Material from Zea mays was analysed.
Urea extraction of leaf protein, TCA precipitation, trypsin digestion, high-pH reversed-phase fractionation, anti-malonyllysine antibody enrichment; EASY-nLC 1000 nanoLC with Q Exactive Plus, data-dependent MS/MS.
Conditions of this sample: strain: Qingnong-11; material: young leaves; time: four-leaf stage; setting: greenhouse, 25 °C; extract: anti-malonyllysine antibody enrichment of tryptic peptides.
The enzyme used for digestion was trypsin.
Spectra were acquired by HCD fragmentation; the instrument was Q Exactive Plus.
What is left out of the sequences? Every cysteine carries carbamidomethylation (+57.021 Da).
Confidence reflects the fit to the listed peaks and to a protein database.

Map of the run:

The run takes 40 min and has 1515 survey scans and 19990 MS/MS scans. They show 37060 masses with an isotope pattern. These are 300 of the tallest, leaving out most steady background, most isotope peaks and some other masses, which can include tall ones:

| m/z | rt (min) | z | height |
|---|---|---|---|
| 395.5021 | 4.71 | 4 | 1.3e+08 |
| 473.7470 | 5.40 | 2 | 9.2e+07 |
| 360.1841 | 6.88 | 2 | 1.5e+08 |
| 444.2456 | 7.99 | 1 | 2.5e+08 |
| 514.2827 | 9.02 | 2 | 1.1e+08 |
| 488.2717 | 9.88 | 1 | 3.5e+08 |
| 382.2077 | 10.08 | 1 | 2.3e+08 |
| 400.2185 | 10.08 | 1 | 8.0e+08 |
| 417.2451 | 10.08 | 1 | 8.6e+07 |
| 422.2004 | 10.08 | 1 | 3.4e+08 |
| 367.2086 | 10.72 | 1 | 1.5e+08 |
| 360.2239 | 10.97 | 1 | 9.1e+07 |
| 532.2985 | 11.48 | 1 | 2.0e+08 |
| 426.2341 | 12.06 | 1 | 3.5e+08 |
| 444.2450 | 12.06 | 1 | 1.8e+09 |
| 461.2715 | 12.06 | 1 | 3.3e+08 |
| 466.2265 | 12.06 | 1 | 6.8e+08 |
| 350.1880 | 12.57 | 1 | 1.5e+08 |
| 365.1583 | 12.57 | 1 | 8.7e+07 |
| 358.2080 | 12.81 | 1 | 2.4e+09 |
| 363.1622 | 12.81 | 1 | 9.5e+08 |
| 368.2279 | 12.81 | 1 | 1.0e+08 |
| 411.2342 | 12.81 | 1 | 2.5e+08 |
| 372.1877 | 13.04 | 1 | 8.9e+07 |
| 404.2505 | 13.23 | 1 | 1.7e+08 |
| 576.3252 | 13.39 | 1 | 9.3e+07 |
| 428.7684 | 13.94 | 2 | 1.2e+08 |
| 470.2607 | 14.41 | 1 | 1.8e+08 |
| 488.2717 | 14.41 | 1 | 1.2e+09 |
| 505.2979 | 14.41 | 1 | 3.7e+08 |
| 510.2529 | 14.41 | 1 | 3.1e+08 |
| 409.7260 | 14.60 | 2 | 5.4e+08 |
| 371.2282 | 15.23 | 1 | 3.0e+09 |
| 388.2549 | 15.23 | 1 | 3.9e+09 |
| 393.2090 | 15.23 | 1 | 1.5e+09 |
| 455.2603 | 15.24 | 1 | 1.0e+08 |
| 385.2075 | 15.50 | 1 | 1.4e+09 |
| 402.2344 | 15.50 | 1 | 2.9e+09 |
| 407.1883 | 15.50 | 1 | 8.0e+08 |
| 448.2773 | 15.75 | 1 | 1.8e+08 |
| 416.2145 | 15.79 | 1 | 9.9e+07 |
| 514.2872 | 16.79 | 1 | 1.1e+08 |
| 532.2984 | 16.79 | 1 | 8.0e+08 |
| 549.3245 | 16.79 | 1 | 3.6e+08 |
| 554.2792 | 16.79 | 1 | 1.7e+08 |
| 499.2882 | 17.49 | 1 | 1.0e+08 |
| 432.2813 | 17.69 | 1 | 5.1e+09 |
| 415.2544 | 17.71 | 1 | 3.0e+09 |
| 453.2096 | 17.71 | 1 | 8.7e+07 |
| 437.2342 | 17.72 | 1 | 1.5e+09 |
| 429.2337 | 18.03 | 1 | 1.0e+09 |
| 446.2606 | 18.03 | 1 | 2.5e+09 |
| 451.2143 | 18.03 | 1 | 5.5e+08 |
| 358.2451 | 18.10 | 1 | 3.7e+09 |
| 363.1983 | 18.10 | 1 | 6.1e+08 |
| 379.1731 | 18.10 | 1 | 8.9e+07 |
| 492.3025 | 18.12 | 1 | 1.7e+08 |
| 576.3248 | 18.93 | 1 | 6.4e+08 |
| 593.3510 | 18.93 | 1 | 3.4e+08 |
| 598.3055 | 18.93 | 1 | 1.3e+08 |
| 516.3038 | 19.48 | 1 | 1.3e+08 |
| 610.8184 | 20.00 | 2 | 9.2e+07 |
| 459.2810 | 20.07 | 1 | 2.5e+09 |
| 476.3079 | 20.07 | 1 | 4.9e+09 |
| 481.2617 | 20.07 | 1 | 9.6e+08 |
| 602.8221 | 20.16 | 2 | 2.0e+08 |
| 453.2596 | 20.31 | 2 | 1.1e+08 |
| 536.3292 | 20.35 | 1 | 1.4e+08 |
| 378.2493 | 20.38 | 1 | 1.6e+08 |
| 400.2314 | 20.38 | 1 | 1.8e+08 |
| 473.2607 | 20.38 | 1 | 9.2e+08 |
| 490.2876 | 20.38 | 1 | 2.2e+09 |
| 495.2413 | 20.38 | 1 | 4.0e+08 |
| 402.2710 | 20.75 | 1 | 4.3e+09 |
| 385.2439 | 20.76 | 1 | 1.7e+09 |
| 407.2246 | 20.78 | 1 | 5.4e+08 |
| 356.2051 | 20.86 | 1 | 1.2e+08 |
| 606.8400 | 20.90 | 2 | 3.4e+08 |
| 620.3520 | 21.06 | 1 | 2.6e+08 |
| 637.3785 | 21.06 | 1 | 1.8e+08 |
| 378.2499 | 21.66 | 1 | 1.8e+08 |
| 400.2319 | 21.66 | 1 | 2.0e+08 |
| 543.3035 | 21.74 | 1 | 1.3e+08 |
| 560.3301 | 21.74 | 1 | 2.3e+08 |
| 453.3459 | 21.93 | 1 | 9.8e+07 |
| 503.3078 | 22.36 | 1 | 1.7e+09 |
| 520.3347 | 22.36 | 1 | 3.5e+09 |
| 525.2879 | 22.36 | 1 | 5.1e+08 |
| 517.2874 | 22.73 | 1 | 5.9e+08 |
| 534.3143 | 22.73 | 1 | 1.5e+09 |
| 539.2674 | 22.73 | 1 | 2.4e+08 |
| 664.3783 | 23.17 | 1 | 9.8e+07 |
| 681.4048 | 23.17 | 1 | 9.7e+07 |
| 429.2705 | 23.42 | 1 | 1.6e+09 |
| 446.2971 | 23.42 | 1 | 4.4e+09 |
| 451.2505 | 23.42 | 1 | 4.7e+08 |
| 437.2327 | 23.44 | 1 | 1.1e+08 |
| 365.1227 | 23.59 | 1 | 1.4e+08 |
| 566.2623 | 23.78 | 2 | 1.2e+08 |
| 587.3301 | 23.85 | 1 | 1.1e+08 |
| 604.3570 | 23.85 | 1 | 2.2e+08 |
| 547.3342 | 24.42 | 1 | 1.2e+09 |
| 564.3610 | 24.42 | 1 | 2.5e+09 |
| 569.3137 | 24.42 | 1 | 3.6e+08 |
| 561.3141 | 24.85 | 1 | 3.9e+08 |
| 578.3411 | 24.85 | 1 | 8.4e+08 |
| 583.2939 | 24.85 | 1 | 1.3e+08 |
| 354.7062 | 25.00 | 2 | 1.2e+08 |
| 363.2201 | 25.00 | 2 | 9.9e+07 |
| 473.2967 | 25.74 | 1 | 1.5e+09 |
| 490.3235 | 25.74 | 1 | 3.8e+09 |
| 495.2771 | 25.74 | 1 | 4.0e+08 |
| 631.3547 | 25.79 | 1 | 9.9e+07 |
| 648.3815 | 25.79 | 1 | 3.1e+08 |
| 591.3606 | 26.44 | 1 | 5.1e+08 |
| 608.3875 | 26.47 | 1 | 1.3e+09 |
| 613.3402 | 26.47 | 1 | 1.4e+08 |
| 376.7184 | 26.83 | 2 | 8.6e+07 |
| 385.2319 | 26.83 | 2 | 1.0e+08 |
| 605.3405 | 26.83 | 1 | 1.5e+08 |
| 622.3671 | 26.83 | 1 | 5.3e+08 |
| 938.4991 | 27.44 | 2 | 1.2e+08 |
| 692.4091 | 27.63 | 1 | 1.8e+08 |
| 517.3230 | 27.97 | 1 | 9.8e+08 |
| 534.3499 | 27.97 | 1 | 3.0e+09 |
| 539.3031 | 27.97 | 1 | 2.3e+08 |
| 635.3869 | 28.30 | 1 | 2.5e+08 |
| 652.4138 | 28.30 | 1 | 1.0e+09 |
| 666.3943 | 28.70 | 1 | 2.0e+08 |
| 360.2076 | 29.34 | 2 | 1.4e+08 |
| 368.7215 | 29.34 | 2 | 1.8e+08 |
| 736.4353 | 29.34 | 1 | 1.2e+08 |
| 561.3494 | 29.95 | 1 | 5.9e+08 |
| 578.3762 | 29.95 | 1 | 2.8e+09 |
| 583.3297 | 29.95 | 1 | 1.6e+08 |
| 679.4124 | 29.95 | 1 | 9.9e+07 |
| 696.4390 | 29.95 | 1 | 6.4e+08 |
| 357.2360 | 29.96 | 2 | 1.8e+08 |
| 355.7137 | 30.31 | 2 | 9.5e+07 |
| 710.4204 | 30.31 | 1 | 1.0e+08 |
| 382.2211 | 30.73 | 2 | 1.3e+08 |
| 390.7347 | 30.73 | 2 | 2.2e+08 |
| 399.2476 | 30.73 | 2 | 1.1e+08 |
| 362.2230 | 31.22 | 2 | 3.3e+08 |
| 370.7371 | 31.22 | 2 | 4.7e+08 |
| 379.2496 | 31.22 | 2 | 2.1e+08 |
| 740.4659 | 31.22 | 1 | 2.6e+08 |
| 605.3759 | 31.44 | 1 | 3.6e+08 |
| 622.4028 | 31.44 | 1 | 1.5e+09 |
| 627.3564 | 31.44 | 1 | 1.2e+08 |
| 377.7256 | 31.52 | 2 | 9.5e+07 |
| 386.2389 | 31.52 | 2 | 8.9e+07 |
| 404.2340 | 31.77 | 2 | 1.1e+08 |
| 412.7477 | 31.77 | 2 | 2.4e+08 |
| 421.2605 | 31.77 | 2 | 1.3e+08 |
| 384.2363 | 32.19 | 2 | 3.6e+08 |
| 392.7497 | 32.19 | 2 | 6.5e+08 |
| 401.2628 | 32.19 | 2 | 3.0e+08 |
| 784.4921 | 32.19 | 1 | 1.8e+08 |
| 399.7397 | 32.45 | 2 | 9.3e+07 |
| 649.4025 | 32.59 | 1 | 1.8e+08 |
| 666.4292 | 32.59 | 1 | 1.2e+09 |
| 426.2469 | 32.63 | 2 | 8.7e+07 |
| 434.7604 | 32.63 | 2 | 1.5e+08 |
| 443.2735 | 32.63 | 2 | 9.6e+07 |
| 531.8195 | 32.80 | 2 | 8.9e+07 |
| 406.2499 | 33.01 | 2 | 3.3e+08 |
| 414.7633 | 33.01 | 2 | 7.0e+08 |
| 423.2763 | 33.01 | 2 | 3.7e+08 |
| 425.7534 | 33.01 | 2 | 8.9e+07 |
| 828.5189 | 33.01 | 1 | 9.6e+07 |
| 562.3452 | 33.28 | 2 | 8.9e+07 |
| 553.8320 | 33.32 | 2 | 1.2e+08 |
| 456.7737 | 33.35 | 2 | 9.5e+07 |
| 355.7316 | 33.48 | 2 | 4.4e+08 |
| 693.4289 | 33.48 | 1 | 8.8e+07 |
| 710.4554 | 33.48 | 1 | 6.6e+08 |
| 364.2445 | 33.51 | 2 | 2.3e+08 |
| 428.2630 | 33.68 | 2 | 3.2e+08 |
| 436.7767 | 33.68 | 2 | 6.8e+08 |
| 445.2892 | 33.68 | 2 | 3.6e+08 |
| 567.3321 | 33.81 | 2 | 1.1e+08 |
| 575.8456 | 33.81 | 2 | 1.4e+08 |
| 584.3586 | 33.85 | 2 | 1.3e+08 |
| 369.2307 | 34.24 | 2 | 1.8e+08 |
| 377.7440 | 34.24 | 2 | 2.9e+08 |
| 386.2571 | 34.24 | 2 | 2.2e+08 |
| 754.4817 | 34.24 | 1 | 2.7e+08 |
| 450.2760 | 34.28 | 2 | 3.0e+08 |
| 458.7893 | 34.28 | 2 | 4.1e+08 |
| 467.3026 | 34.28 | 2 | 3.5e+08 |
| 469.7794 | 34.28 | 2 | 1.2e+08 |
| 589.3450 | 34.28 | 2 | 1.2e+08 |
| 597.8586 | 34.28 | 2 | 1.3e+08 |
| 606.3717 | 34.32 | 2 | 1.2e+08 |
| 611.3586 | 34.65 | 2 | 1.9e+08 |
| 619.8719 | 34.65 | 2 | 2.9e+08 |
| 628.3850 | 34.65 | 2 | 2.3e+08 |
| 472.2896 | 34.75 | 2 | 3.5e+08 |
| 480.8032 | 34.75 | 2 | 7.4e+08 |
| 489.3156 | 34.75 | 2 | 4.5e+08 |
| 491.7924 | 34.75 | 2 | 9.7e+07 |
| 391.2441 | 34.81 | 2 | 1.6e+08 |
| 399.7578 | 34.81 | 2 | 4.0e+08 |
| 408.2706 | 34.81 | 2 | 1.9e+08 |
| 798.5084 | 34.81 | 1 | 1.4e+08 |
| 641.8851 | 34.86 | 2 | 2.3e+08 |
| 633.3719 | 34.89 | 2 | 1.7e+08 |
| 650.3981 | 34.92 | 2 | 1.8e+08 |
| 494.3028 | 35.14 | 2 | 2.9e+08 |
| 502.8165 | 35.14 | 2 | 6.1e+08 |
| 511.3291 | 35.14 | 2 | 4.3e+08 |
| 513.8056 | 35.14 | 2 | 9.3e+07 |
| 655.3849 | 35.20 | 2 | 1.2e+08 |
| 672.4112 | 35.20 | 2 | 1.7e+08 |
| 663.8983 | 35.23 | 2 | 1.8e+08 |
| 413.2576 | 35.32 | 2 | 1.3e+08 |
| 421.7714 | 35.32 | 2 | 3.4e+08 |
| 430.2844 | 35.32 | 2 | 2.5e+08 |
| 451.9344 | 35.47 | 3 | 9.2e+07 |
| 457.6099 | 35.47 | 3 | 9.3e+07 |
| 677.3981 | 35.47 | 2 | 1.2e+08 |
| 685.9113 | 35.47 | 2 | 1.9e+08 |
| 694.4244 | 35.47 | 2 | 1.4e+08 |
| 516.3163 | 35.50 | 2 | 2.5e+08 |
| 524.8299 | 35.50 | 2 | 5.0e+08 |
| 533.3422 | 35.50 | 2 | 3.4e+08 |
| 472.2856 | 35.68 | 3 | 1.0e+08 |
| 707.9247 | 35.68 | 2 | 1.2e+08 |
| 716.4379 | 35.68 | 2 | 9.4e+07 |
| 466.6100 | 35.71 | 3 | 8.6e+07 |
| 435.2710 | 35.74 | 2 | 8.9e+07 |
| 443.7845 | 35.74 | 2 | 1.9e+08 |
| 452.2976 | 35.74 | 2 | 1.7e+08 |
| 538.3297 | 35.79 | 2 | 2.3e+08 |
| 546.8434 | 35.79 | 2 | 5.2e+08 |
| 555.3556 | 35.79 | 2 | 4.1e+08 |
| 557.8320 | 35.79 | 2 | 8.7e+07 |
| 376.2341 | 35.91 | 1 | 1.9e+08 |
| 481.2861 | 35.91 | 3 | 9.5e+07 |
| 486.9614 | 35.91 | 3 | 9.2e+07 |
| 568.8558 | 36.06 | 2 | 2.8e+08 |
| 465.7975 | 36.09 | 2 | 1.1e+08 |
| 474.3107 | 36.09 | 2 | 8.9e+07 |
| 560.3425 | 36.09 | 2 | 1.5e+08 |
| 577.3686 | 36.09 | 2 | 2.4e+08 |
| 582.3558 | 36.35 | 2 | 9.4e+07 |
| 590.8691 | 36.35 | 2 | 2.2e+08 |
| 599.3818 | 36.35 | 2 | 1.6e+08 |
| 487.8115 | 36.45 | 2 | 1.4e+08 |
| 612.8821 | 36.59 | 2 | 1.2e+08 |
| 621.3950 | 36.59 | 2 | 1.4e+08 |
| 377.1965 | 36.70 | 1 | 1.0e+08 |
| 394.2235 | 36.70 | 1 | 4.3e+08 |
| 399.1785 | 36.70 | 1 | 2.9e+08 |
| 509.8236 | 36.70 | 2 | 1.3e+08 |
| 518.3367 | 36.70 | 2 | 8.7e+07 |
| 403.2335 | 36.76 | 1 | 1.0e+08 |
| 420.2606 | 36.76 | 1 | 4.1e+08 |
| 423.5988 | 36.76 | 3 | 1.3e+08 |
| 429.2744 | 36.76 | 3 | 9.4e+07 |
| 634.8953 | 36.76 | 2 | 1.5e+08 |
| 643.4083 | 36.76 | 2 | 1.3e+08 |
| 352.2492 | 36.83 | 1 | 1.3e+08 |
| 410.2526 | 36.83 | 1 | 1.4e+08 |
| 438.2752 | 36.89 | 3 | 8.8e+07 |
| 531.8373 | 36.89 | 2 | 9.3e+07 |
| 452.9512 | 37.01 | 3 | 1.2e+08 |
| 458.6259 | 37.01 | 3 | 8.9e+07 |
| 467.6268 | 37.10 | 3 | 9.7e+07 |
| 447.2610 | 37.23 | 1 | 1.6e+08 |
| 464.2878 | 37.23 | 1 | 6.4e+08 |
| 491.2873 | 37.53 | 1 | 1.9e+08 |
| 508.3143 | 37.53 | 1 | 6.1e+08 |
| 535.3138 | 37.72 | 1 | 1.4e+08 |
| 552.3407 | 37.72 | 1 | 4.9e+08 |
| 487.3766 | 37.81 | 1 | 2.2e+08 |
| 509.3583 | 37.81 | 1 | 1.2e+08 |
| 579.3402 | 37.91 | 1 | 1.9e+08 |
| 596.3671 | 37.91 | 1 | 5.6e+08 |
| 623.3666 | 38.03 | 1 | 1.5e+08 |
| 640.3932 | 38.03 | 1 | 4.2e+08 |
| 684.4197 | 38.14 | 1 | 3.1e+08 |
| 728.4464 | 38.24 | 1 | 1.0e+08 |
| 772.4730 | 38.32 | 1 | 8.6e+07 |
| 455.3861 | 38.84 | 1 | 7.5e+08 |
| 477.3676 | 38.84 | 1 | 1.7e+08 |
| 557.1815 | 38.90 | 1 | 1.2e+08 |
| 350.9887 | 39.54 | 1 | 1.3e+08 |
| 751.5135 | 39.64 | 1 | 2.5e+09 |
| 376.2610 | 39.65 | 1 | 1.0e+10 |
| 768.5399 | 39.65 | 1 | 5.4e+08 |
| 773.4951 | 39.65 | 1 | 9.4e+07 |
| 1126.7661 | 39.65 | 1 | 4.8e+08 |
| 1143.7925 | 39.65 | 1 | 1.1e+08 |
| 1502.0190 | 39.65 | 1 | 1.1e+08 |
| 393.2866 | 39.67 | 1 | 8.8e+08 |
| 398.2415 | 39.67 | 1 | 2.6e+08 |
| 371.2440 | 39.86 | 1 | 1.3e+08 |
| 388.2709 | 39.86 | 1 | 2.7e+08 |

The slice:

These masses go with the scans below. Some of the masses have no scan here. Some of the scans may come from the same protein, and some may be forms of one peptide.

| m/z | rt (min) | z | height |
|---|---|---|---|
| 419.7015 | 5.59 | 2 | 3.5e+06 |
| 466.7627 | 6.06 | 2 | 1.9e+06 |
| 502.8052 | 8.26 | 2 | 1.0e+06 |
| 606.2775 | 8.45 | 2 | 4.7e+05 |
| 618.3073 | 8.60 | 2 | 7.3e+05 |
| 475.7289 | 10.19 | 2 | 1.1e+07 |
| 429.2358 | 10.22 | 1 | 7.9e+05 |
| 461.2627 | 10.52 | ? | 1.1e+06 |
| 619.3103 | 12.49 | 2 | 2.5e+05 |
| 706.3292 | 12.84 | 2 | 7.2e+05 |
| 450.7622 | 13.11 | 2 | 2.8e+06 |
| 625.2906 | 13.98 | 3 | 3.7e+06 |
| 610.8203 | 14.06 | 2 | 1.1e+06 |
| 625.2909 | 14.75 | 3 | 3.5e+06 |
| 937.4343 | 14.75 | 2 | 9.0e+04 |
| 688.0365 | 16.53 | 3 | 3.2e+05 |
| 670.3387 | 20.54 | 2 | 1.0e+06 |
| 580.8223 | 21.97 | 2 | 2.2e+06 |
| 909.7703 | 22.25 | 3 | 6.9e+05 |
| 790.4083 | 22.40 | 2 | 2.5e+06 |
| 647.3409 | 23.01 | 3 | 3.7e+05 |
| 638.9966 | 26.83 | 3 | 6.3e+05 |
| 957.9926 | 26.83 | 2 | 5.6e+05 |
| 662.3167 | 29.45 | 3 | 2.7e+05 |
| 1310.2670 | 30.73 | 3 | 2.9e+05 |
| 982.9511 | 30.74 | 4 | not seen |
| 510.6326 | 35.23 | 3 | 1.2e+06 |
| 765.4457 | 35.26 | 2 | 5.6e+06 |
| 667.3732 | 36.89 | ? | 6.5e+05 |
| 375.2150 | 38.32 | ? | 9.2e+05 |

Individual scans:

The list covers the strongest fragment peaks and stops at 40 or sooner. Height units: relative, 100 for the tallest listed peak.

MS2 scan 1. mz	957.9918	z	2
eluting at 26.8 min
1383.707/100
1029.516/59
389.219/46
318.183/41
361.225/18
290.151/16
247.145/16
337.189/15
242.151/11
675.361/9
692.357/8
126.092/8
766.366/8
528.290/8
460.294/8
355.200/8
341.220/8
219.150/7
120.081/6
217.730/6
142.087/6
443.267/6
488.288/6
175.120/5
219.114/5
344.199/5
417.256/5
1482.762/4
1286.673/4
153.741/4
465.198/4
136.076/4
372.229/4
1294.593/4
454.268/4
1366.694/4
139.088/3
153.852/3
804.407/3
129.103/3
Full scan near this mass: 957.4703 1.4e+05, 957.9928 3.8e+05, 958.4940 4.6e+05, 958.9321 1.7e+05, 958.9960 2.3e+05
Ions assigned:
175.120: y1 +R
528.290: y5
675.361: y6 +F
804.407: y7 +E
1029.516: y10 +PGA
247.145: b2 +VF
318.183: b3 +A
389.219: b4 +A
488.288: b5 +V
219.150: a2
361.225: a4
460.294: a5
219.114: FA internal
242.151: AAV internal
290.151: FAA internal
355.200: AVPS internal
120.081: imm F
ID: VFAAVPSK(+86.00)PGAEFPNAAR (0.99)
Source protein: Elongation factor 1-beta (Os07g0662500, A0A8J8XVD7)

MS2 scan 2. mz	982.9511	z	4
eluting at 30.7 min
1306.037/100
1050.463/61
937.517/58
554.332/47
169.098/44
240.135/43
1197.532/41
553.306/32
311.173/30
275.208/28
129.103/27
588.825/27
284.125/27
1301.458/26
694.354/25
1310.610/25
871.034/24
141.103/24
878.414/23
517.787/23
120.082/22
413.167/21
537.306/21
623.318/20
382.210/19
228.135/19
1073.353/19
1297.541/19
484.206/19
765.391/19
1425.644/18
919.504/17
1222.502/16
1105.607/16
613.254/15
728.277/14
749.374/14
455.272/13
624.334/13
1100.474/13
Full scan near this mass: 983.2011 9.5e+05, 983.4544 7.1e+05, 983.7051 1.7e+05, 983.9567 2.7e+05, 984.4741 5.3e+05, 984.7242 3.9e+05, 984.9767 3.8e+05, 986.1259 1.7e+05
Ions assigned:
275.208: y2 +KK
749.374: y6
878.414: y7 +E
1050.463: y9 +GD
1197.532: y10 +F
1310.610: y11 +L
1425.644: y12 +D
1306.037: y23++
871.034: y23+++
228.135: b3 +AVG
554.332: b6 +VNL
937.517: b11
1105.607: b13 +PA
129.103: y1-H2O
1297.541: y23-NH3++
537.306: b6-NH3
919.504: b11-H2O
141.103: PA-CO internal
169.098: PA internal
240.135: APA internal
284.125: PAD internal
311.173: APAA internal
382.210: PAAAA internal
413.167: PADE internal
484.206: PADEA internal
613.254: PADEAE internal
120.082: imm F
ID: AVGVNLPAGSAPAAAAPADEAEDDDDLDLFGDETEEDKK (0.90)
Source protein: Elongation factor 1-beta (Os07g0662500, A0A8J8XVD7)

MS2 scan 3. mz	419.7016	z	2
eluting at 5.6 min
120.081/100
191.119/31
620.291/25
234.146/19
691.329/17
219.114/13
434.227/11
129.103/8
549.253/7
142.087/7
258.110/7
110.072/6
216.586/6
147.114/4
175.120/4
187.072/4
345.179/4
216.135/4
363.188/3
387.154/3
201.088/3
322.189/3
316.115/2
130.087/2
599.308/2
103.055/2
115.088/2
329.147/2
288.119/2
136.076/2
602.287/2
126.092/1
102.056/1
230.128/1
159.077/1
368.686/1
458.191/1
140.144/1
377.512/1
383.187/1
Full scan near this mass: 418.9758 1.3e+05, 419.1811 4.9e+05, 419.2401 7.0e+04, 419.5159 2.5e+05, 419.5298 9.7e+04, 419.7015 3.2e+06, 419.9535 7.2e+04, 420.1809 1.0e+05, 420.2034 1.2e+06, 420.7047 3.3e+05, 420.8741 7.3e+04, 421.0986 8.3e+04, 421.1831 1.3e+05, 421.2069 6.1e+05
Ions assigned:
147.114: y1 +K
234.146: y2 +S
363.188: y3 +E
434.227: y4 +A
549.253: y5 +D
620.291: y6 +A
691.329: y7 +A
219.114: b2 +FA
129.103: y1-H2O
130.087: y1-NH3
216.135: y2-H2O
345.179: y3-H2O
602.287: y6-H2O
191.119: a2
159.077: AD-CO internal
187.072: AD internal
201.088: AE internal
258.110: AAD internal
288.119: AES internal
316.115: DAE internal
329.147: AADA internal
387.154: ADAE internal
102.056: imm E
120.081: imm F
ID: FAADAESK (0.99)
Source protein: Phosphoglycerate kinase (Zm00014a_014246, A0A3L6ELF9)

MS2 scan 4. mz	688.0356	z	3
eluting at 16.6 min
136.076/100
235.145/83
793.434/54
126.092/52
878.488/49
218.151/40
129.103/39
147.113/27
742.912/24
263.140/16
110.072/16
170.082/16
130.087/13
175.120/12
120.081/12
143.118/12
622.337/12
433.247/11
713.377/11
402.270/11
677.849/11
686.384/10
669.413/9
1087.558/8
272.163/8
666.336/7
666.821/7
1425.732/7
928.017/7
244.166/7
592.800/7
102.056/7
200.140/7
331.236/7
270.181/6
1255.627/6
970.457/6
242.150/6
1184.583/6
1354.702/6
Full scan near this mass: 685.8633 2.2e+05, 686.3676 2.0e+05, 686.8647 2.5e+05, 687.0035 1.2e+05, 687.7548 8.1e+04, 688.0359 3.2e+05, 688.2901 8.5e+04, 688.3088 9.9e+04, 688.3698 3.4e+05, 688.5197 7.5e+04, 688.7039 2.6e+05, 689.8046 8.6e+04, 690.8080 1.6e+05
Ions assigned:
147.113: y1 +K
218.151: y2 +A
331.236: y3 +I
402.270: y4 +A
1087.558: y11
622.337: y12++ +R
742.912: y14++ +LQ
793.434: y15++ +T
263.140: b2 +YV
129.103: y1-H2O
130.087: y1-NH3
200.140: y2-H2O
1354.702: y13-NH3
677.849: y13-NH3++
235.145: a2
242.150: LQ internal
136.076: imm Y
ID: YVK(+86.00)TLQRPPSTSTDAIAK (0.99)
Source protein: glutathione transferase (GSTF11_1, A0A317Y444)

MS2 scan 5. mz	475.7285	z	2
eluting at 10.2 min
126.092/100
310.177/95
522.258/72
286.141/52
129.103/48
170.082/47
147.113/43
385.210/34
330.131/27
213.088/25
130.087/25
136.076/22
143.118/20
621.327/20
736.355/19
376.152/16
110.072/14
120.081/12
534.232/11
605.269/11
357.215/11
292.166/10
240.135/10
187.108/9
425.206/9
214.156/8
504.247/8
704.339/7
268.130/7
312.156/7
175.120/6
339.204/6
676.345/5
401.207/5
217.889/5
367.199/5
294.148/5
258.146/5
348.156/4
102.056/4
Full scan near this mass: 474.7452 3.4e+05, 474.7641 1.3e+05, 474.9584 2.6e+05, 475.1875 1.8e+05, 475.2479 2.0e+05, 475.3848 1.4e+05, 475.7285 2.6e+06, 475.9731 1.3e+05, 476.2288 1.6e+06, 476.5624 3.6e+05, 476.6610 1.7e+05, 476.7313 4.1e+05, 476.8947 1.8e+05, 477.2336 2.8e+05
Ions assigned:
147.113: y1 +K
310.177: y2 +Y
425.206: y3 +D
522.258: y4 +P
621.327: y5 +V
736.355: y6 +D
330.131: b2 +K(+86.00)D
129.103: y1-H2O
130.087: y1-NH3
292.166: y2-H2O
504.247: y4-H2O
187.108: a1
401.207: a3
213.088: PD internal
312.156: DVP internal
376.152: PDY internal
136.076: imm Y
ID: K(+86.00)DVPDYK (0.99)
Source protein: Lactoylglutathione lyase (GLYI-11_3, A0A3L6G6C9)

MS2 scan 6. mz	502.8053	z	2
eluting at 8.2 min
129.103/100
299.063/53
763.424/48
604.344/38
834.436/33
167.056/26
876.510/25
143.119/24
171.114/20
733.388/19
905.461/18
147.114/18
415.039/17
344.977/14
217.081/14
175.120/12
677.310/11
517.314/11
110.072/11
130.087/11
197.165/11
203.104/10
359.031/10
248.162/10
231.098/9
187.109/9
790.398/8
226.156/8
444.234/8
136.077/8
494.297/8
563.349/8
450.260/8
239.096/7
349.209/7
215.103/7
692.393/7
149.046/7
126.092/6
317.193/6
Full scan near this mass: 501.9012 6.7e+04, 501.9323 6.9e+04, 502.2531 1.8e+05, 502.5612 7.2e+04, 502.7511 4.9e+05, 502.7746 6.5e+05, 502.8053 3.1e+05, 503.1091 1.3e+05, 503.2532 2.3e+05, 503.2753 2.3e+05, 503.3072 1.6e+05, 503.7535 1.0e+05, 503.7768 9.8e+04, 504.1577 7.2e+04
Ions assigned:
147.114: y1 +K
248.162: y2 +T
349.209: y3 +T
450.260: y4 +T
563.349: y5 +L
692.393: y6 +E
763.424: y7 +A
876.510: y8 +L
129.103: y1-H2O
130.087: y1-NH3
494.297: prec-NH3++
ID: KLAELTTTK (0.99)
Source protein: Phosphoglycerate kinase (Zm00014a_014246, A0A3L6ELF9)

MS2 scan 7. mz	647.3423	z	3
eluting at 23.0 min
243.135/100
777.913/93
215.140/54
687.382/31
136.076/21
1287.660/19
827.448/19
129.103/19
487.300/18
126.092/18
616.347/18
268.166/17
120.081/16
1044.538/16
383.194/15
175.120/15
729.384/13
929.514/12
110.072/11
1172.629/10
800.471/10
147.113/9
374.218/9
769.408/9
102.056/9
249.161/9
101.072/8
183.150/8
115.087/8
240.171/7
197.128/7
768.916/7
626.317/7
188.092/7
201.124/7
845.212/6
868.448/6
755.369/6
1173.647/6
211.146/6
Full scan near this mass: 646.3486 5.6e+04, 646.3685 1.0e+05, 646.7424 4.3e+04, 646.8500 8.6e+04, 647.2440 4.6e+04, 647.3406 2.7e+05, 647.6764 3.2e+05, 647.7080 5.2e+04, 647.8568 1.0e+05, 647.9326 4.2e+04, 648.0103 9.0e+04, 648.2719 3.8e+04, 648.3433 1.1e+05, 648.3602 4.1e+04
Ions assigned:
175.120: y1 +R
374.218: y3 +QA
487.300: y4 +L
616.347: y5 +E
687.382: y6 +A
800.471: y7 +L
929.514: y8 +E
1044.538: y9 +D
1172.629: y10 +K
1287.660: y11 +D
243.135: b2 +IE
215.140: a2
197.128: VP internal
101.072: imm Q
102.056: imm E
1173.647: y10 isotope
ID: IEVPK(+86.00)DKDELAELQAR (0.90) or IEVPKDK(+86.00)DELAELQAR (0.05)
Source protein: Galactono lactone dehydrogenase1 (ZEAMMB73_Zm00001d004956, A0A1D6EIA5)

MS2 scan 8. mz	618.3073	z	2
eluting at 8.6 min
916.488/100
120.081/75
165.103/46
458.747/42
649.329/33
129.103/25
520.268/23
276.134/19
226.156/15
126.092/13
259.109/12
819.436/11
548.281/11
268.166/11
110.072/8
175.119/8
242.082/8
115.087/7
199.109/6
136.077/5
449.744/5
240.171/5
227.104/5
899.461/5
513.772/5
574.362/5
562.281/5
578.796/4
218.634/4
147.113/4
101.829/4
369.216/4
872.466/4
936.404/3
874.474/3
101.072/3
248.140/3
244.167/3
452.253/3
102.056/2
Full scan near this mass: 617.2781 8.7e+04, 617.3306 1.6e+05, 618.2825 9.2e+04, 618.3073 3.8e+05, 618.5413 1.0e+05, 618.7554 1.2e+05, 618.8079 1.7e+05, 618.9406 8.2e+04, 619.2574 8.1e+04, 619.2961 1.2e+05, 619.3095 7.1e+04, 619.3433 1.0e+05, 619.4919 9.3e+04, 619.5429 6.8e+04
Ions assigned:
175.119: y1 +R
548.281: y5
649.329: y6 +T
276.134: b2 +FQ
259.109: b2-NH3
248.140: a2
101.072: imm Q
120.081: imm F
ID: FQPK(+86.00)TGTNTR (0.85)
Source protein: Temperature-induced lipocalin-1 (TIL_1, A0A8J8Y1K3)

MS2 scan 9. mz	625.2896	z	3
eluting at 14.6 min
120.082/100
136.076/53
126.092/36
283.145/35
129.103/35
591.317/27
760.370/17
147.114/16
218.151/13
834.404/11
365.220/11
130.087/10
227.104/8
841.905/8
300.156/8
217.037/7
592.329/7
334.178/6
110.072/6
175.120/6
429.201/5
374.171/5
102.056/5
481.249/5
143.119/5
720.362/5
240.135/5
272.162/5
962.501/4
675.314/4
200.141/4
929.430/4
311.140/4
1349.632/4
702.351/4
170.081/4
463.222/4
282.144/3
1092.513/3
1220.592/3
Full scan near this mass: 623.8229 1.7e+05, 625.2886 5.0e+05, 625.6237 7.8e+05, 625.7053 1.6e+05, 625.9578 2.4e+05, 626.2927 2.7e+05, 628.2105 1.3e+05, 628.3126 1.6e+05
Ions assigned:
147.114: y1 +K
218.151: y2 +A
365.220: y3 +F
591.317: y5 +PE
720.362: y6 +E
834.404: y7 +N
962.501: y8 +K
1220.592: y10 +EE
1349.632: y11 +E
675.314: y11++
311.140: b2 +FY
129.103: y1-H2O
130.087: y1-NH3
200.141: y2-H2O
702.351: y6-H2O
283.145: a2
227.104: EP internal
374.171: PEF internal
102.056: imm E
120.082: imm F
136.076: imm Y
592.329: y5 isotope
ID: FYK(+86.00)EEEKNEPEFAK (0.98)
Source protein: Phosphoglycerate kinase (Zm00014a_014246, A0A3L6ELF9)

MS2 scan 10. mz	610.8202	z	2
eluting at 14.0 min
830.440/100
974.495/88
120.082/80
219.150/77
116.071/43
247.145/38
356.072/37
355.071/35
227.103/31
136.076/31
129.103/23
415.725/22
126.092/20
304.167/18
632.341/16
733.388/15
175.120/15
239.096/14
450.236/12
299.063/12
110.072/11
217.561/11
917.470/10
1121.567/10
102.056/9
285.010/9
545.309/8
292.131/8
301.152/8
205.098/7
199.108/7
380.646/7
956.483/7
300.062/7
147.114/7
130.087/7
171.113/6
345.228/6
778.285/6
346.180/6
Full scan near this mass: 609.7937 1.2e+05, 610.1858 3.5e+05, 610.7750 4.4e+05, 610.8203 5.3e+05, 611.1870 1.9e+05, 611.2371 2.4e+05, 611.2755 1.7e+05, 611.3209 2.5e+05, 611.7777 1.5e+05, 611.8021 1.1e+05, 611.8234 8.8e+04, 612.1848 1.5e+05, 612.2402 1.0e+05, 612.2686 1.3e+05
Ions assigned:
175.120: y1 +R
345.228: y3 +VA
545.309: y5 +AE
632.341: y6 +S
733.388: y7 +T
830.440: y8 +P
415.725: y8++
917.470: y9 +S
974.495: y10 +G
1121.567: y11 +F
247.145: b2 +VF
304.167: b3 +G
450.236: y9-H2O++
956.483: y10-H2O
219.150: a2
171.113: VA internal
199.108: PT internal
205.098: FG internal
292.131: FGS internal
102.056: imm E
120.082: imm F
ID: VFGSPTSAEVAR (0.99)
Source protein: glutathione transferase (GSTF11_1, A0A317Y444)

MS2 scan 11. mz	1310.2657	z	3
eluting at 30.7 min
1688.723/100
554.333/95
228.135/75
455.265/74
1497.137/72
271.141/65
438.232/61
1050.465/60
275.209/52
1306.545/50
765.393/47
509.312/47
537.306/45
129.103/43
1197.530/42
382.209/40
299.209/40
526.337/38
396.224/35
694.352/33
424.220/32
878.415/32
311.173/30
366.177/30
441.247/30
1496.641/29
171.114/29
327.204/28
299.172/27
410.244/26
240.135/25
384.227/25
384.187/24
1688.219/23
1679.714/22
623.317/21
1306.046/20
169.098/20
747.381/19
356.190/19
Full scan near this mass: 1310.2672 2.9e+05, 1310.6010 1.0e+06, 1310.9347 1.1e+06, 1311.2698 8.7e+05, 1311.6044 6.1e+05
The same neutral mass as scan 2, at another charge and at about the same time. Recurring here: scan 2's b3, b6, y2, y7, y9, y10 and y23++.
Ions assigned:
275.209: y2 +KK
878.415: y7
1050.465: y9 +GD
1197.530: y10 +F
1306.046: y23++
1496.641: y28++
171.114: b2 +AV
228.135: b3 +G
327.204: b4 +V
441.247: b5 +N
554.333: b6 +L
129.103: y1-H2O
1679.714: y33-NH3++
424.220: b5-NH3
537.306: b6-NH3
299.209: a4
526.337: a6
240.135: APA internal
271.141: GVN internal
311.173: APAA internal
382.209: PAAAA internal
384.187: PAGSA internal
384.227: GVNL internal
396.224: NLPA internal
1306.545: y23++ isotope
1497.137: y28++ isotope
ID: AVGVNLPAGSAPAAAAPADEAEDDDDLDLFGDETEEDKK (0.90)
Source protein: Elongation factor 1-beta (Os07g0662500, A0A8J8XVD7)

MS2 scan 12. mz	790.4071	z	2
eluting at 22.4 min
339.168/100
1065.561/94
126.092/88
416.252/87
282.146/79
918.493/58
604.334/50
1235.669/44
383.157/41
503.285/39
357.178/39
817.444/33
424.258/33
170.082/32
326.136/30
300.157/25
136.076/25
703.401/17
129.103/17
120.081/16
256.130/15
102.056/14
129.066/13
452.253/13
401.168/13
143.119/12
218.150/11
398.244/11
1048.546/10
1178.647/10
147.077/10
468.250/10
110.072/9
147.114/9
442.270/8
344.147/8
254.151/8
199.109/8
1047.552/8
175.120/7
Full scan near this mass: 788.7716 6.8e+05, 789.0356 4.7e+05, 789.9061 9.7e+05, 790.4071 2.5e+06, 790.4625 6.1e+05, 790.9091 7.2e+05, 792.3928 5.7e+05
Ions assigned:
147.114: y1 +K
218.150: y2 +A
416.252: y4 +PT
503.285: y5 +S
604.334: y6 +T
703.401: y7 +V
817.444: y8 +N
918.493: y9 +T
1065.561: y10 +F
1178.647: y11 +I
1235.669: y12 +G
344.147: b2 +EK(+86.00)
401.168: b3 +G
129.103: y1-H2O
398.244: y4-H2O
1047.552: y10-H2O
326.136: b2-H2O
383.157: b3-H2O
102.056: a1
199.109: PT internal
357.178: SPTA internal
120.081: imm F
1048.546: y10-H2O isotope
ID: EK(+86.00)GIFTNVTSPTAK selected as M+1 (0.90)
Source protein: Sedoheptulose-1,7-bisphosphatase, chloroplastic (S17P, A0A3L6FJQ6)

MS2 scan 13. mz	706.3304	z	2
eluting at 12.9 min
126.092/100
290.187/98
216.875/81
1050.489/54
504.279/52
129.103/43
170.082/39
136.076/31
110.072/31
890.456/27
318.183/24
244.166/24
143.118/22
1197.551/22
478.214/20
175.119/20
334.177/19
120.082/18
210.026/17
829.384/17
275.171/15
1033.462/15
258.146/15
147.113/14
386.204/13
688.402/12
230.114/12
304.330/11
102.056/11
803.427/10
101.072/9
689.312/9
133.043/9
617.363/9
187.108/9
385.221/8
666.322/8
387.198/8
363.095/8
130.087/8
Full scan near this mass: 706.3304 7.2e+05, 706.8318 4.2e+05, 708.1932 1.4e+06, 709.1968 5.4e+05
Ions assigned:
147.113: y1 +K
275.171: y2 +Q
504.279: y4 +TQ
617.363: y5 +I
688.402: y6 +A
803.427: y7 +D
890.456: y8 +S
1050.489: y9 +C
1197.551: y10 +F
129.103: y1-H2O
130.087: y1-NH3
258.146: y2-NH3
385.221: y3-H2O
386.204: y3-NH3
1033.462: y9-NH3
187.108: a1
334.177: a2
363.095: CSD internal
101.072: imm Q
120.082: imm F
133.043: imm C(cam)
ID: K(+86.00)FCSDAITQQK (0.99)
Source protein: BRISC and BRCA1-A complex member 2 (bre, A0A3L6EQG3)

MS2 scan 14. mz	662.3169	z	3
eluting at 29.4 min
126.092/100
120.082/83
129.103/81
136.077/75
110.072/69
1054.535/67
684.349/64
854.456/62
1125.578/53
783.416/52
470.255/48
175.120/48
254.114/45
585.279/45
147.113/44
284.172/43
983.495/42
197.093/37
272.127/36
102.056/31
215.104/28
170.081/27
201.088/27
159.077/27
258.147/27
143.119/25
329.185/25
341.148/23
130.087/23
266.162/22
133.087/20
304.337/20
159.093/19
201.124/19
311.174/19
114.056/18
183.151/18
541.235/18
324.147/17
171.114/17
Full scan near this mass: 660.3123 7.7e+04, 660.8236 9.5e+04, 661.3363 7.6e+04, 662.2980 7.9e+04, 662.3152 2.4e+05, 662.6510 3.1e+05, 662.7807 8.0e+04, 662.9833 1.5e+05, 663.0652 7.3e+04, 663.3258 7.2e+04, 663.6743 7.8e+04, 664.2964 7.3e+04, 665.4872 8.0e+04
Ions assigned:
147.113: y1 +K
284.172: y2 +H
470.255: y3 +W
585.279: y4 +D
684.349: y5 +V
783.416: y6 +V
854.456: y7 +A
983.495: y8 +E
1054.535: y9 +A
1125.578: y10 +A
114.056: b1 +(+42.01)-A
215.104: b2 +T
272.127: b3 +G
129.103: y1-H2O
130.087: y1-NH3
266.162: y2-H2O
197.093: b2-H2O
254.114: b3-H2O
341.148: b4-H2O
541.235: b6-H2O
143.119: AV-CO internal
159.077: TG internal
171.114: AV internal
201.088: EA internal
324.147: WH internal
102.056: imm E
110.072: imm H
159.093: imm W
ID: (+42.01)-ATGSEASK(+86.00)AAEAVVDWHK (0.99)
Source protein: Lactoylglutathione lyase (GLYI-11_3, A0A3L6G6C9)

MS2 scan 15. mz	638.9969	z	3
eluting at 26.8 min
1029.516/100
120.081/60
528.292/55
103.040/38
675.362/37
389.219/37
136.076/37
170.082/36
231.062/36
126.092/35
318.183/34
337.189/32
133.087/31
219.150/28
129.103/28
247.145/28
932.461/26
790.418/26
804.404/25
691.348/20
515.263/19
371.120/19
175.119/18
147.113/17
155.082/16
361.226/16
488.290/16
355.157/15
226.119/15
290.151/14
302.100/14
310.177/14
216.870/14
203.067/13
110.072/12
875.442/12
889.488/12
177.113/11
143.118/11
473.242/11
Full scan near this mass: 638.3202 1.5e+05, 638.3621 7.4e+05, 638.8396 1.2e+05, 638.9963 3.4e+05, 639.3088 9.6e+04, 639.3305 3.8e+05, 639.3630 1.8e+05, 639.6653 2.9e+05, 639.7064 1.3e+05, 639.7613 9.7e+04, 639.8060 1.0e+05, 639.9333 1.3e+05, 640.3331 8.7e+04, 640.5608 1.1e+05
The same neutral mass as scan 1, at another charge and at about the same time. The peaks in common include that scan's b3, b4, b5, y1, y5, y6, y7 and y10.
Ions assigned:
175.119: y1 +R
528.292: y5
675.362: y6 +F
804.404: y7 +E
875.442: y8 +A
932.461: y9 +G
1029.516: y10 +P
515.263: y10++
247.145: b2 +VF
318.183: b3 +A
389.219: b4 +A
488.290: b5 +V
219.150: a2
361.226: a4
155.082: PG internal
226.119: PGA internal
290.151: FAA internal
355.157: PGAE internal
120.081: imm F
ID: VFAAVPSK(+86.00)PGAEFPNAAR (0.99)
Source protein: Elongation factor 1-beta (Os07g0662500, A0A8J8XVD7)

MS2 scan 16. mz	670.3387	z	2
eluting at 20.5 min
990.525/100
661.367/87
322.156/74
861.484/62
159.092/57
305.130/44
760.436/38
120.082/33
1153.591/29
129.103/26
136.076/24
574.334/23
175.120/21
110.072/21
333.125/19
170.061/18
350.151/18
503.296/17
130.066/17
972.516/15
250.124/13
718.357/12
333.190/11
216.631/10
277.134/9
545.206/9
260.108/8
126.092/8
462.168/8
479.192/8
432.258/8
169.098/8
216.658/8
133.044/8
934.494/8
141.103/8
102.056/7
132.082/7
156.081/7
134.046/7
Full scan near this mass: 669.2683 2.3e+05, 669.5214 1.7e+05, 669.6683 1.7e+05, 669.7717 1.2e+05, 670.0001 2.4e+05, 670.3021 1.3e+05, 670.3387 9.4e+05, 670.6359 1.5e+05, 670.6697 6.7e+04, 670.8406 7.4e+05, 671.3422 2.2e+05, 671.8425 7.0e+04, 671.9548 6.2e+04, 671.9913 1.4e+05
Ions assigned:
175.120: y1 +R
333.190: y3 +AS
432.258: y4 +V
503.296: y5 +A
574.334: y6 +A
661.367: y7 +S
760.436: y8 +V
861.484: y9 +T
990.525: y10 +E
1153.591: y11 +Y
350.151: b2 +WY
479.192: b3 +E
972.516: y10-H2O
322.156: a2
102.056: imm E
136.076: imm Y
159.092: imm W
ID: WYETVSAAVASR (0.99)
Source protein: Elongation factor 1-beta (Os07g0662500, A0A8J8XVD7)

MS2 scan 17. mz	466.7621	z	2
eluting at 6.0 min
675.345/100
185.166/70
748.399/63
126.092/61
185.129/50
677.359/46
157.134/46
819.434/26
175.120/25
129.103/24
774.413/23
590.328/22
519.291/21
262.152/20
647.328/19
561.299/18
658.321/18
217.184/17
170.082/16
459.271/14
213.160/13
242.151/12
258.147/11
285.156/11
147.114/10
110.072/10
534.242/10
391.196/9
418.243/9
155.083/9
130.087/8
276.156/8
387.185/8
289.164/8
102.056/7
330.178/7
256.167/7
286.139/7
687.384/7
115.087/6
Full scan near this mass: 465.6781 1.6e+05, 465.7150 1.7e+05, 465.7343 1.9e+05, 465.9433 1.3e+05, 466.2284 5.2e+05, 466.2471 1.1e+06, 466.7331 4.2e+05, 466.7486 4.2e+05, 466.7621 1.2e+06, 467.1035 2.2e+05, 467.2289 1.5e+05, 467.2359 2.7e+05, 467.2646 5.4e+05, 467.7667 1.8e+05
Ions assigned:
175.120: y1 +R
418.243: y4 +ATA
519.291: y5 +T
590.328: y6 +A
677.359: y7 +S
748.399: y8 +A
819.434: y9 +A
185.129: b2 +LA
256.167: b3 +A
330.178: y3-NH3
157.134: a2
ID: LAASATATAR (0.99)
Source protein: Sedoheptulose-1,7-bisphosphatase, chloroplastic (S17P, A0A3L6FJQ6)

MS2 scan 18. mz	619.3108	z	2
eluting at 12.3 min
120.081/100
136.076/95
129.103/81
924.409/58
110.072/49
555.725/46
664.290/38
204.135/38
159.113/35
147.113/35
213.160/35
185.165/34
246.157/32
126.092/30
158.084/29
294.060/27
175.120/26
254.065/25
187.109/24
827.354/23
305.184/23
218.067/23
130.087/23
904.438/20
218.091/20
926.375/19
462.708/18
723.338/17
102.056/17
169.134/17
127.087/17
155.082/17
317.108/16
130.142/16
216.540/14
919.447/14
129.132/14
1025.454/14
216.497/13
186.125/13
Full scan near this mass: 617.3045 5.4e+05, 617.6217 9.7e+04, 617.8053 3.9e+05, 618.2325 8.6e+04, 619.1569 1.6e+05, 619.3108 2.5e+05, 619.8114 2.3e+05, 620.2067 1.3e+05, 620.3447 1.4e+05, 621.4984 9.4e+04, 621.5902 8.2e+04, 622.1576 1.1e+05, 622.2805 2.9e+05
Ions assigned:
175.120: y1 +R
246.157: y2 +A
664.290: y6
827.354: y7 +Y
924.409: y8 +P
462.708: y8++
1025.454: y9 +T
213.160: b2 +VL
185.165: a2
102.056: imm E
136.076: imm Y
ID: VLTPYSSEDAR (0.99)
Source protein: Pyruvate dehydrogenase E1 component subunit beta (ZEAMMB73_Zm00001d021070, A0A1D6I872)

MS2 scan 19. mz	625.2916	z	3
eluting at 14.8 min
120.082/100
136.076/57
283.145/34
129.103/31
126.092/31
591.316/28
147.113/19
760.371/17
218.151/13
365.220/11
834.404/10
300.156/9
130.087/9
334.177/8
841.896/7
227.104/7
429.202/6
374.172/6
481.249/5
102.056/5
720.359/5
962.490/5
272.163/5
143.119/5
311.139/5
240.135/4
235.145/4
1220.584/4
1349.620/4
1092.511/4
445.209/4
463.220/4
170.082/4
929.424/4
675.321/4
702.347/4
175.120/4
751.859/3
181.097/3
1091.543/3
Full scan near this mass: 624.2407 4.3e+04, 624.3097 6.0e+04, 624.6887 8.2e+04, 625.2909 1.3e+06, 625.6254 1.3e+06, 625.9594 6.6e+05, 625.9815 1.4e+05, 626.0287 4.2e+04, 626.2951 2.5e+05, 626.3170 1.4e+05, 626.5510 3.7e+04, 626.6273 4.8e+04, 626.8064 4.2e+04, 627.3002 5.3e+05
The same precursor as scan 9 and at about the same time. Recurring here: that scan's y3, y5, y6, y7, y8, y10, y11 and y11++.
Ions assigned:
147.113: y1 +K
218.151: y2 +A
365.220: y3 +F
591.316: y5 +PE
720.359: y6 +E
834.404: y7 +N
962.490: y8 +K
1091.543: y9 +E
1220.584: y10 +E
1349.620: y11 +E
675.321: y11++
311.139: b2 +FY
129.103: y1-H2O
130.087: y1-NH3
702.347: y6-H2O
283.145: a2
227.104: EP internal
374.172: PEF internal
445.209: PEFA internal
102.056: imm E
120.082: imm F
136.076: imm Y
ID: FYK(+86.00)EEEKNEPEFAK (0.99)
Source protein: Phosphoglycerate kinase (Zm00014a_014246, A0A3L6ELF9)

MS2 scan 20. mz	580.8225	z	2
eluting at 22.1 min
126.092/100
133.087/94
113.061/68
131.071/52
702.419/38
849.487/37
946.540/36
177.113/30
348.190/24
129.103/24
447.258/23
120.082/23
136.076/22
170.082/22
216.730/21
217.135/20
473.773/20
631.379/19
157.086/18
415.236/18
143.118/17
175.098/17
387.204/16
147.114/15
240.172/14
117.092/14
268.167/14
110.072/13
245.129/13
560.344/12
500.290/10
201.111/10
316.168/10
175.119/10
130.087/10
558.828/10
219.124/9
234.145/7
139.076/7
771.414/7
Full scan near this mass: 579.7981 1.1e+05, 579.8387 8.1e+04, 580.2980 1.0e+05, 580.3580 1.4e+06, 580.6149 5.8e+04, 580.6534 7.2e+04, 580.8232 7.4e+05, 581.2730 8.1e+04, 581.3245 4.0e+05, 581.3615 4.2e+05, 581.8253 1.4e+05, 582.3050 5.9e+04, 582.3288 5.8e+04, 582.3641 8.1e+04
Ions assigned:
147.114: y1 +K
234.145: y2 +S
348.190: y4 +GG
447.258: y5 +V
560.344: y6 +I
631.379: y7 +A
702.419: y8 +A
849.487: y9 +F
946.540: y10 +P
473.773: y10++
129.103: y1-H2O
130.087: y1-NH3
316.168: PFA internal
387.204: PFAA internal
500.290: PFAAI internal
120.082: imm F
ID: K(+86.00)PFAAIVGGSK (0.99)
Source protein: Phosphoglycerate kinase (Zm00014a_014246, A0A3L6ELF9)

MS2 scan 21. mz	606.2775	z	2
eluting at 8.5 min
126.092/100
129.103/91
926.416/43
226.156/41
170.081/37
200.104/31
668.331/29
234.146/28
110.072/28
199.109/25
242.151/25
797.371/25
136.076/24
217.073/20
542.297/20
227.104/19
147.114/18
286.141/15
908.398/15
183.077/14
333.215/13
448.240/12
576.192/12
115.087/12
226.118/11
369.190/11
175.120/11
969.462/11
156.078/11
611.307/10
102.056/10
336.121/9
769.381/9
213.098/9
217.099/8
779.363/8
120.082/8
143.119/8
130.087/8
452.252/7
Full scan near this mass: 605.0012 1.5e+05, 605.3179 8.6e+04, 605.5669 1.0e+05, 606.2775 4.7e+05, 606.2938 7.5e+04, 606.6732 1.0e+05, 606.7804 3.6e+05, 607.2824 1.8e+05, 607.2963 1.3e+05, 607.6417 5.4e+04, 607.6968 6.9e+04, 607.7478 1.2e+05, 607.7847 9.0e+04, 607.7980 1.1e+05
Ions assigned:
147.114: y1 +K
234.146: y2 +S
333.215: y3 +V
448.240: y4 +D
611.307: y5 +Y
668.331: y6 +G
797.371: y7 +E
926.416: y8 +E
286.141: b2 +AK(+86.00)
129.103: y1-H2O
130.087: y1-NH3
779.363: y7-H2O
908.398: y8-H2O
336.121: GYD internal
102.056: imm E
136.076: imm Y
ID: AK(+86.00)EEGYDVSK (0.99)
Source protein: Temperature-induced lipocalin-1 (TIL_1, A0A8J8Y1K3)

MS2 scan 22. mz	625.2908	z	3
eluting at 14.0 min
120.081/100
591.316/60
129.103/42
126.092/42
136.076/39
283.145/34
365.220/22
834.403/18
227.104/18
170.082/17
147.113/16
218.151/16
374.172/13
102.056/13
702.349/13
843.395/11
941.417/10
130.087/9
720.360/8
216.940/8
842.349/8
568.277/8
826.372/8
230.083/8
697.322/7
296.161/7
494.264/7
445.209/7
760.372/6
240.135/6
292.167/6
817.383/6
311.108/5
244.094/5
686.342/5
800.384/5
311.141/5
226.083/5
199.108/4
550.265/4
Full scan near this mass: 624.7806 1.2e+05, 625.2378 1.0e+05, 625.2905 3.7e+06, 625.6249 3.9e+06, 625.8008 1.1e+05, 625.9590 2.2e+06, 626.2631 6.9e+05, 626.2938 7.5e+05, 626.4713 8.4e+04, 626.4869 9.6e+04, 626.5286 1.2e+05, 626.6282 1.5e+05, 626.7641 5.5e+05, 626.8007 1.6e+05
Same precursor as scan 19. A modification may sit on another residue here, which would move the fragments between the two sites. Recurring here: scan 19's b2, y1, y2, y3, y5, y6 and y7.
Ions assigned:
147.113: y1 +K
218.151: y2 +A
365.220: y3 +F
494.264: y4 +E
591.316: y5 +P
296.161: y5++
720.360: y6 +E
834.403: y7 +N
311.141: b2 +FY
568.277: b4 +KE
697.322: b5 +E
826.372: b6 +E
129.103: y1-H2O
130.087: y1-NH3
702.349: y6-H2O
817.383: y7-NH3
550.265: b4-H2O
283.145: a2
199.108: EP-CO internal
226.083: NE-H2O internal
227.104: EP internal
244.094: NE internal
292.167: YK internal
374.172: PEF internal
445.209: PEFA internal
102.056: imm E
120.081: imm F
136.076: imm Y
ID: FYKEEEK(+86.00)NEPEFAK (0.99)
Source protein: Phosphoglycerate kinase (Zm00014a_014246, A0A3L6ELF9)

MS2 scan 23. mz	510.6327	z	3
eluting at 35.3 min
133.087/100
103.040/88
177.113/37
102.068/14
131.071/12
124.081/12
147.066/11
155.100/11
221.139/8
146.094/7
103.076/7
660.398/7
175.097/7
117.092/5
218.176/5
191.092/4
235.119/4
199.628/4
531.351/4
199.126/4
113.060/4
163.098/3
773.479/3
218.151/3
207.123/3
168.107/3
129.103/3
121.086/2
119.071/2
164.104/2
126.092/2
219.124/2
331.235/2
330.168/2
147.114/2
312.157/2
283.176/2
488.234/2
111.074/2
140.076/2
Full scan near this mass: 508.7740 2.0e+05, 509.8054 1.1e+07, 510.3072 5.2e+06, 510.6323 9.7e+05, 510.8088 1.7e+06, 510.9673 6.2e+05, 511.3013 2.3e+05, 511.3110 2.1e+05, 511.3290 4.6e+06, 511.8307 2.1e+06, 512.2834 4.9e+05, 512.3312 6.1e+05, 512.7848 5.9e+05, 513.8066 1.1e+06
Ions assigned:
147.114: y1 +K
218.151: y2 +A
331.235: y3 +L
531.351: y5 +SL
660.398: y6 +E
773.479: y7 +I
488.234: b4
129.103: y1-H2O
ID: VSSK(+86.00)IGVIESLLAK (0.90)
Source protein: Phosphoglycerate kinase (Zm00014a_014246, A0A3L6ELF9)

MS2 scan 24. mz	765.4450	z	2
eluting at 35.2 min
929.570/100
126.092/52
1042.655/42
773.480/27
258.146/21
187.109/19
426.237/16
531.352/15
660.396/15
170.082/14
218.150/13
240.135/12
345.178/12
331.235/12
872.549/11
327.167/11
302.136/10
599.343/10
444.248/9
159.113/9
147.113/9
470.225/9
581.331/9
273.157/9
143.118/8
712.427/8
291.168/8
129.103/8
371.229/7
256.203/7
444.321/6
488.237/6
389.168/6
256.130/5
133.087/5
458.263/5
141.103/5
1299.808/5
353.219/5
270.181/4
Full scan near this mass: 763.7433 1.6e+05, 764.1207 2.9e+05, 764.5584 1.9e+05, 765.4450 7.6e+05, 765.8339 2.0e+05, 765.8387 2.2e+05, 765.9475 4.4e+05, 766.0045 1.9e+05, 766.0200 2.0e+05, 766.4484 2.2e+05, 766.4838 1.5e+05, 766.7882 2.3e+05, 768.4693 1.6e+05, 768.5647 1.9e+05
The same neutral mass as scan 23, at another charge and at about the same time. Shared peaks include that scan's b4, y1, y2, y3, y5, y6 and y7.
Ions assigned:
147.113: y1 +K
218.150: y2 +A
331.235: y3 +L
444.321: y4 +L
531.352: y5 +S
660.396: y6 +E
773.480: y7 +I
872.549: y8 +V
929.570: y9 +G
1042.655: y10 +I
187.109: b2 +VS
488.237: b4 +SK(+86.00)
129.103: y1-H2O
256.130: b3-H2O
470.225: b4-H2O
159.113: a2
270.181: IGV internal
302.136: SK(+86.00) internal
389.168: SSK(+86.00) internal
ID: VSSK(+86.00)IGVIESLLAK (0.99)
Source protein: Phosphoglycerate kinase (Zm00014a_014246, A0A3L6ELF9)

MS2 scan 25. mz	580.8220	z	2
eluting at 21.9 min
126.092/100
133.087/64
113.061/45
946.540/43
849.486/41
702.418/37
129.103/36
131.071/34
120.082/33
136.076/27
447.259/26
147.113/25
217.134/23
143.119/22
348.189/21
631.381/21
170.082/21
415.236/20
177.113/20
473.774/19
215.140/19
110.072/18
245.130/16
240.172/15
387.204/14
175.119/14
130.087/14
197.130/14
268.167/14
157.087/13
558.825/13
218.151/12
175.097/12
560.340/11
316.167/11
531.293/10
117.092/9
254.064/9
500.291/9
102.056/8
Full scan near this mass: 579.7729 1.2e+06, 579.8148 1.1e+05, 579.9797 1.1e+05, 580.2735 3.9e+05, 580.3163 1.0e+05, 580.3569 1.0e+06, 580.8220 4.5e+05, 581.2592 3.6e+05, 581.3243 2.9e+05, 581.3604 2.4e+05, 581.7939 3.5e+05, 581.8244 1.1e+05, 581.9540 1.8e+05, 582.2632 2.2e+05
Same precursor as scan 20 and at about the same time. Recurring here: that scan's y4, y5, y6, y7, y8, y9, y10 and y10++.
Ions assigned:
147.113: y1 +K
348.189: y4 +GGS
447.259: y5 +V
560.340: y6 +I
631.381: y7 +A
702.418: y8 +A
849.486: y9 +F
946.540: y10 +P
473.774: y10++
129.103: y1-H2O
130.087: y1-NH3
316.167: PFA internal
387.204: PFAA internal
500.291: PFAAI internal
120.082: imm F
ID: K(+86.00)PFAAIVGGSK (0.99)
Source protein: Phosphoglycerate kinase (Zm00014a_014246, A0A3L6ELF9)

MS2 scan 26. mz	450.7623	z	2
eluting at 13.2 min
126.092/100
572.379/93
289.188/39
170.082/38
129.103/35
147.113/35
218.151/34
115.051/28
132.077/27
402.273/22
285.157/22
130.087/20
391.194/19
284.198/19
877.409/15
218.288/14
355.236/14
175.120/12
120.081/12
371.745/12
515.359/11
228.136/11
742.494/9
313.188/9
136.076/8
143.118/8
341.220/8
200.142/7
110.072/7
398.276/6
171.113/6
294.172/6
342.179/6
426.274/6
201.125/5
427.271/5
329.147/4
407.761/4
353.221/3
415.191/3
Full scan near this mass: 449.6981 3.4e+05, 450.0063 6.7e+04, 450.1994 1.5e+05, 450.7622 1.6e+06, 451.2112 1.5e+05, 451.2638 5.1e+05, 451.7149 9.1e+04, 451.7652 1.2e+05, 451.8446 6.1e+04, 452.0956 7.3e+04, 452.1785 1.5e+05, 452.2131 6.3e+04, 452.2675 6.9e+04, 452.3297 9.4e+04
Ions assigned:
147.113: y1 +K
218.151: y2 +A
289.188: y3 +A
402.273: y4 +L
515.359: y5 +L
572.379: y6 +G
115.051: b2 +GG
329.147: b3 +K(+86.00)
129.103: y1-H2O
130.087: y1-NH3
200.142: y2-H2O
201.125: y2-NH3
284.198: GLL internal
355.236: GLLA internal
ID: GGK(+86.00)GLLAAK (0.99)
Source protein: Histone H2A (Os03g0743400_9, A0A317Y456)

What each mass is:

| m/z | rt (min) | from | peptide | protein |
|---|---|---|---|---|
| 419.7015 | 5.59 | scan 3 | FAADAESK | Phosphoglycerate kinase (A0A3L6ELF9) |
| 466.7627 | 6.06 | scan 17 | LAASATATAR | S17P |
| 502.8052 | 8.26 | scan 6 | KLAELTTTK | Phosphoglycerate kinase (A0A3L6ELF9) |
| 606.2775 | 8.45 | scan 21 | AK(+86.00)EEGYDVSK | Temperature-induced lipocalin-1 (A0A8J8Y1K3) |
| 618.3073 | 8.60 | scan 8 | FQPK(+86.00)TGTNTR | Temperature-induced lipocalin-1 (A0A8J8Y1K3) |
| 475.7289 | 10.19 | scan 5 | K(+86.00)DVPDYK | Lactoylglutathione lyase (A0A3L6G6C9) |
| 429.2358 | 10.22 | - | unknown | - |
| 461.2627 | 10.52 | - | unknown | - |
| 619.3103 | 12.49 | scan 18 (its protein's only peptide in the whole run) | VLTPYSSEDAR | Pyruvate dehydrogenase E1 component subunit beta (A0A1D6I872) (rests on one peptide) |
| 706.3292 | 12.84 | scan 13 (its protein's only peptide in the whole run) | K(+86.00)FCSDAITQQK | bre (rests on one peptide) |
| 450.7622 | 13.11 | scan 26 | GGK(+86.00)GLLAAK | Histone H2A (A0A317Y456) |
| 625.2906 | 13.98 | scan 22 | FYKEEEK(+86.00)NEPEFAK | Phosphoglycerate kinase (A0A3L6ELF9) |
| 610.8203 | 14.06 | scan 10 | VFGSPTSAEVAR | glutathione transferase (A0A317Y444) |
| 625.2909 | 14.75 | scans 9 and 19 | FYK(+86.00)EEEKNEPEFAK | Phosphoglycerate kinase (A0A3L6ELF9) |
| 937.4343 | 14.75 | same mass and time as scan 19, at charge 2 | FYK(+86.00)EEEKNEPEFAK | Phosphoglycerate kinase (A0A3L6ELF9) |
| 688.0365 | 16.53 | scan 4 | YVK(+86.00)TLQRPPSTSTDAIAK | glutathione transferase (A0A317Y444) |
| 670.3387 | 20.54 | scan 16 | WYETVSAAVASR | Elongation factor 1-beta (A0A8J8XVD7) |
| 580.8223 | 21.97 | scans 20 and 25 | K(+86.00)PFAAIVGGSK | Phosphoglycerate kinase (A0A3L6ELF9) |
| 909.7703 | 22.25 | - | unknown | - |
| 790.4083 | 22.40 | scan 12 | EK(+86.00)GIFTNVTSPTAK selected as M+1 | S17P |
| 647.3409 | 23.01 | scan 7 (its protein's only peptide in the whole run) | IEVPK(+86.00)DKDELAELQAR (site uncertain) | Galactono lactone dehydrogenase1 (A0A1D6EIA5) (rests on one peptide) |
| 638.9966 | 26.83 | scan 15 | VFAAVPSK(+86.00)PGAEFPNAAR | Elongation factor 1-beta (A0A8J8XVD7) |
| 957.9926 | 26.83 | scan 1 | VFAAVPSK(+86.00)PGAEFPNAAR | Elongation factor 1-beta (A0A8J8XVD7) |
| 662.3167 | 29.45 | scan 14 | (+42.01)-ATGSEASK(+86.00)AAEAVVDWHK | Lactoylglutathione lyase (A0A3L6G6C9) |
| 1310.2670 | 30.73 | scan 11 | AVGVNLPAGSAPAAAAPADEAEDDDDLDLFGDETEEDKK | Elongation factor 1-beta (A0A8J8XVD7) |
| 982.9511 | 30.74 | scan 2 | AVGVNLPAGSAPAAAAPADEAEDDDDLDLFGDETEEDKK | Elongation factor 1-beta (A0A8J8XVD7) |
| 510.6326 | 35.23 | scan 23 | VSSK(+86.00)IGVIESLLAK | Phosphoglycerate kinase (A0A3L6ELF9) |
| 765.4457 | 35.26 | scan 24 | VSSK(+86.00)IGVIESLLAK | Phosphoglycerate kinase (A0A3L6ELF9) |
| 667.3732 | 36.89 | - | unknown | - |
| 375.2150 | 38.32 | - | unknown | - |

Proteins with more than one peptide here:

- Scans 1, 2, 11, 15 and 16: 3 peptides of Elongation factor 1-beta (Os07g0662500, A0A8J8XVD7). These scans cover residues 38-67 and 72-110 of its 219 residues.
- Scans 3, 6, 9, 19, 20, 22, 23, 24 and 25: 5 peptides of Phosphoglycerate kinase (Zm00014a_014246, A0A3L6ELF9). These scans cover residues 123-136, 192-216, 277-284 and 342-350 of its 402 residues.
- Scans 4 and 10: 2 peptides of glutathione transferase (GSTF11_1, A0A317Y444). These scans cover residues 6-17 and 257-274 of its 305 residues.
- Scans 5 and 14: 2 peptides of Lactoylglutathione lyase (GLYI-11_3, A0A3L6G6C9). These scans cover residues 201-218 and 383-389 of its 489 residues.
- Scans 8 and 21: 2 peptides of Temperature-induced lipocalin-1 (TIL_1, A0A8J8Y1K3). These scans cover residues 28-37 and 141-150 of its 181 residues.
- Scans 12 and 17: 2 peptides of Sedoheptulose-1,7-bisphosphatase, chloroplastic (S17P, A0A3L6FJQ6). These scans cover residues 295-308 and 373-382 of its 385 residues.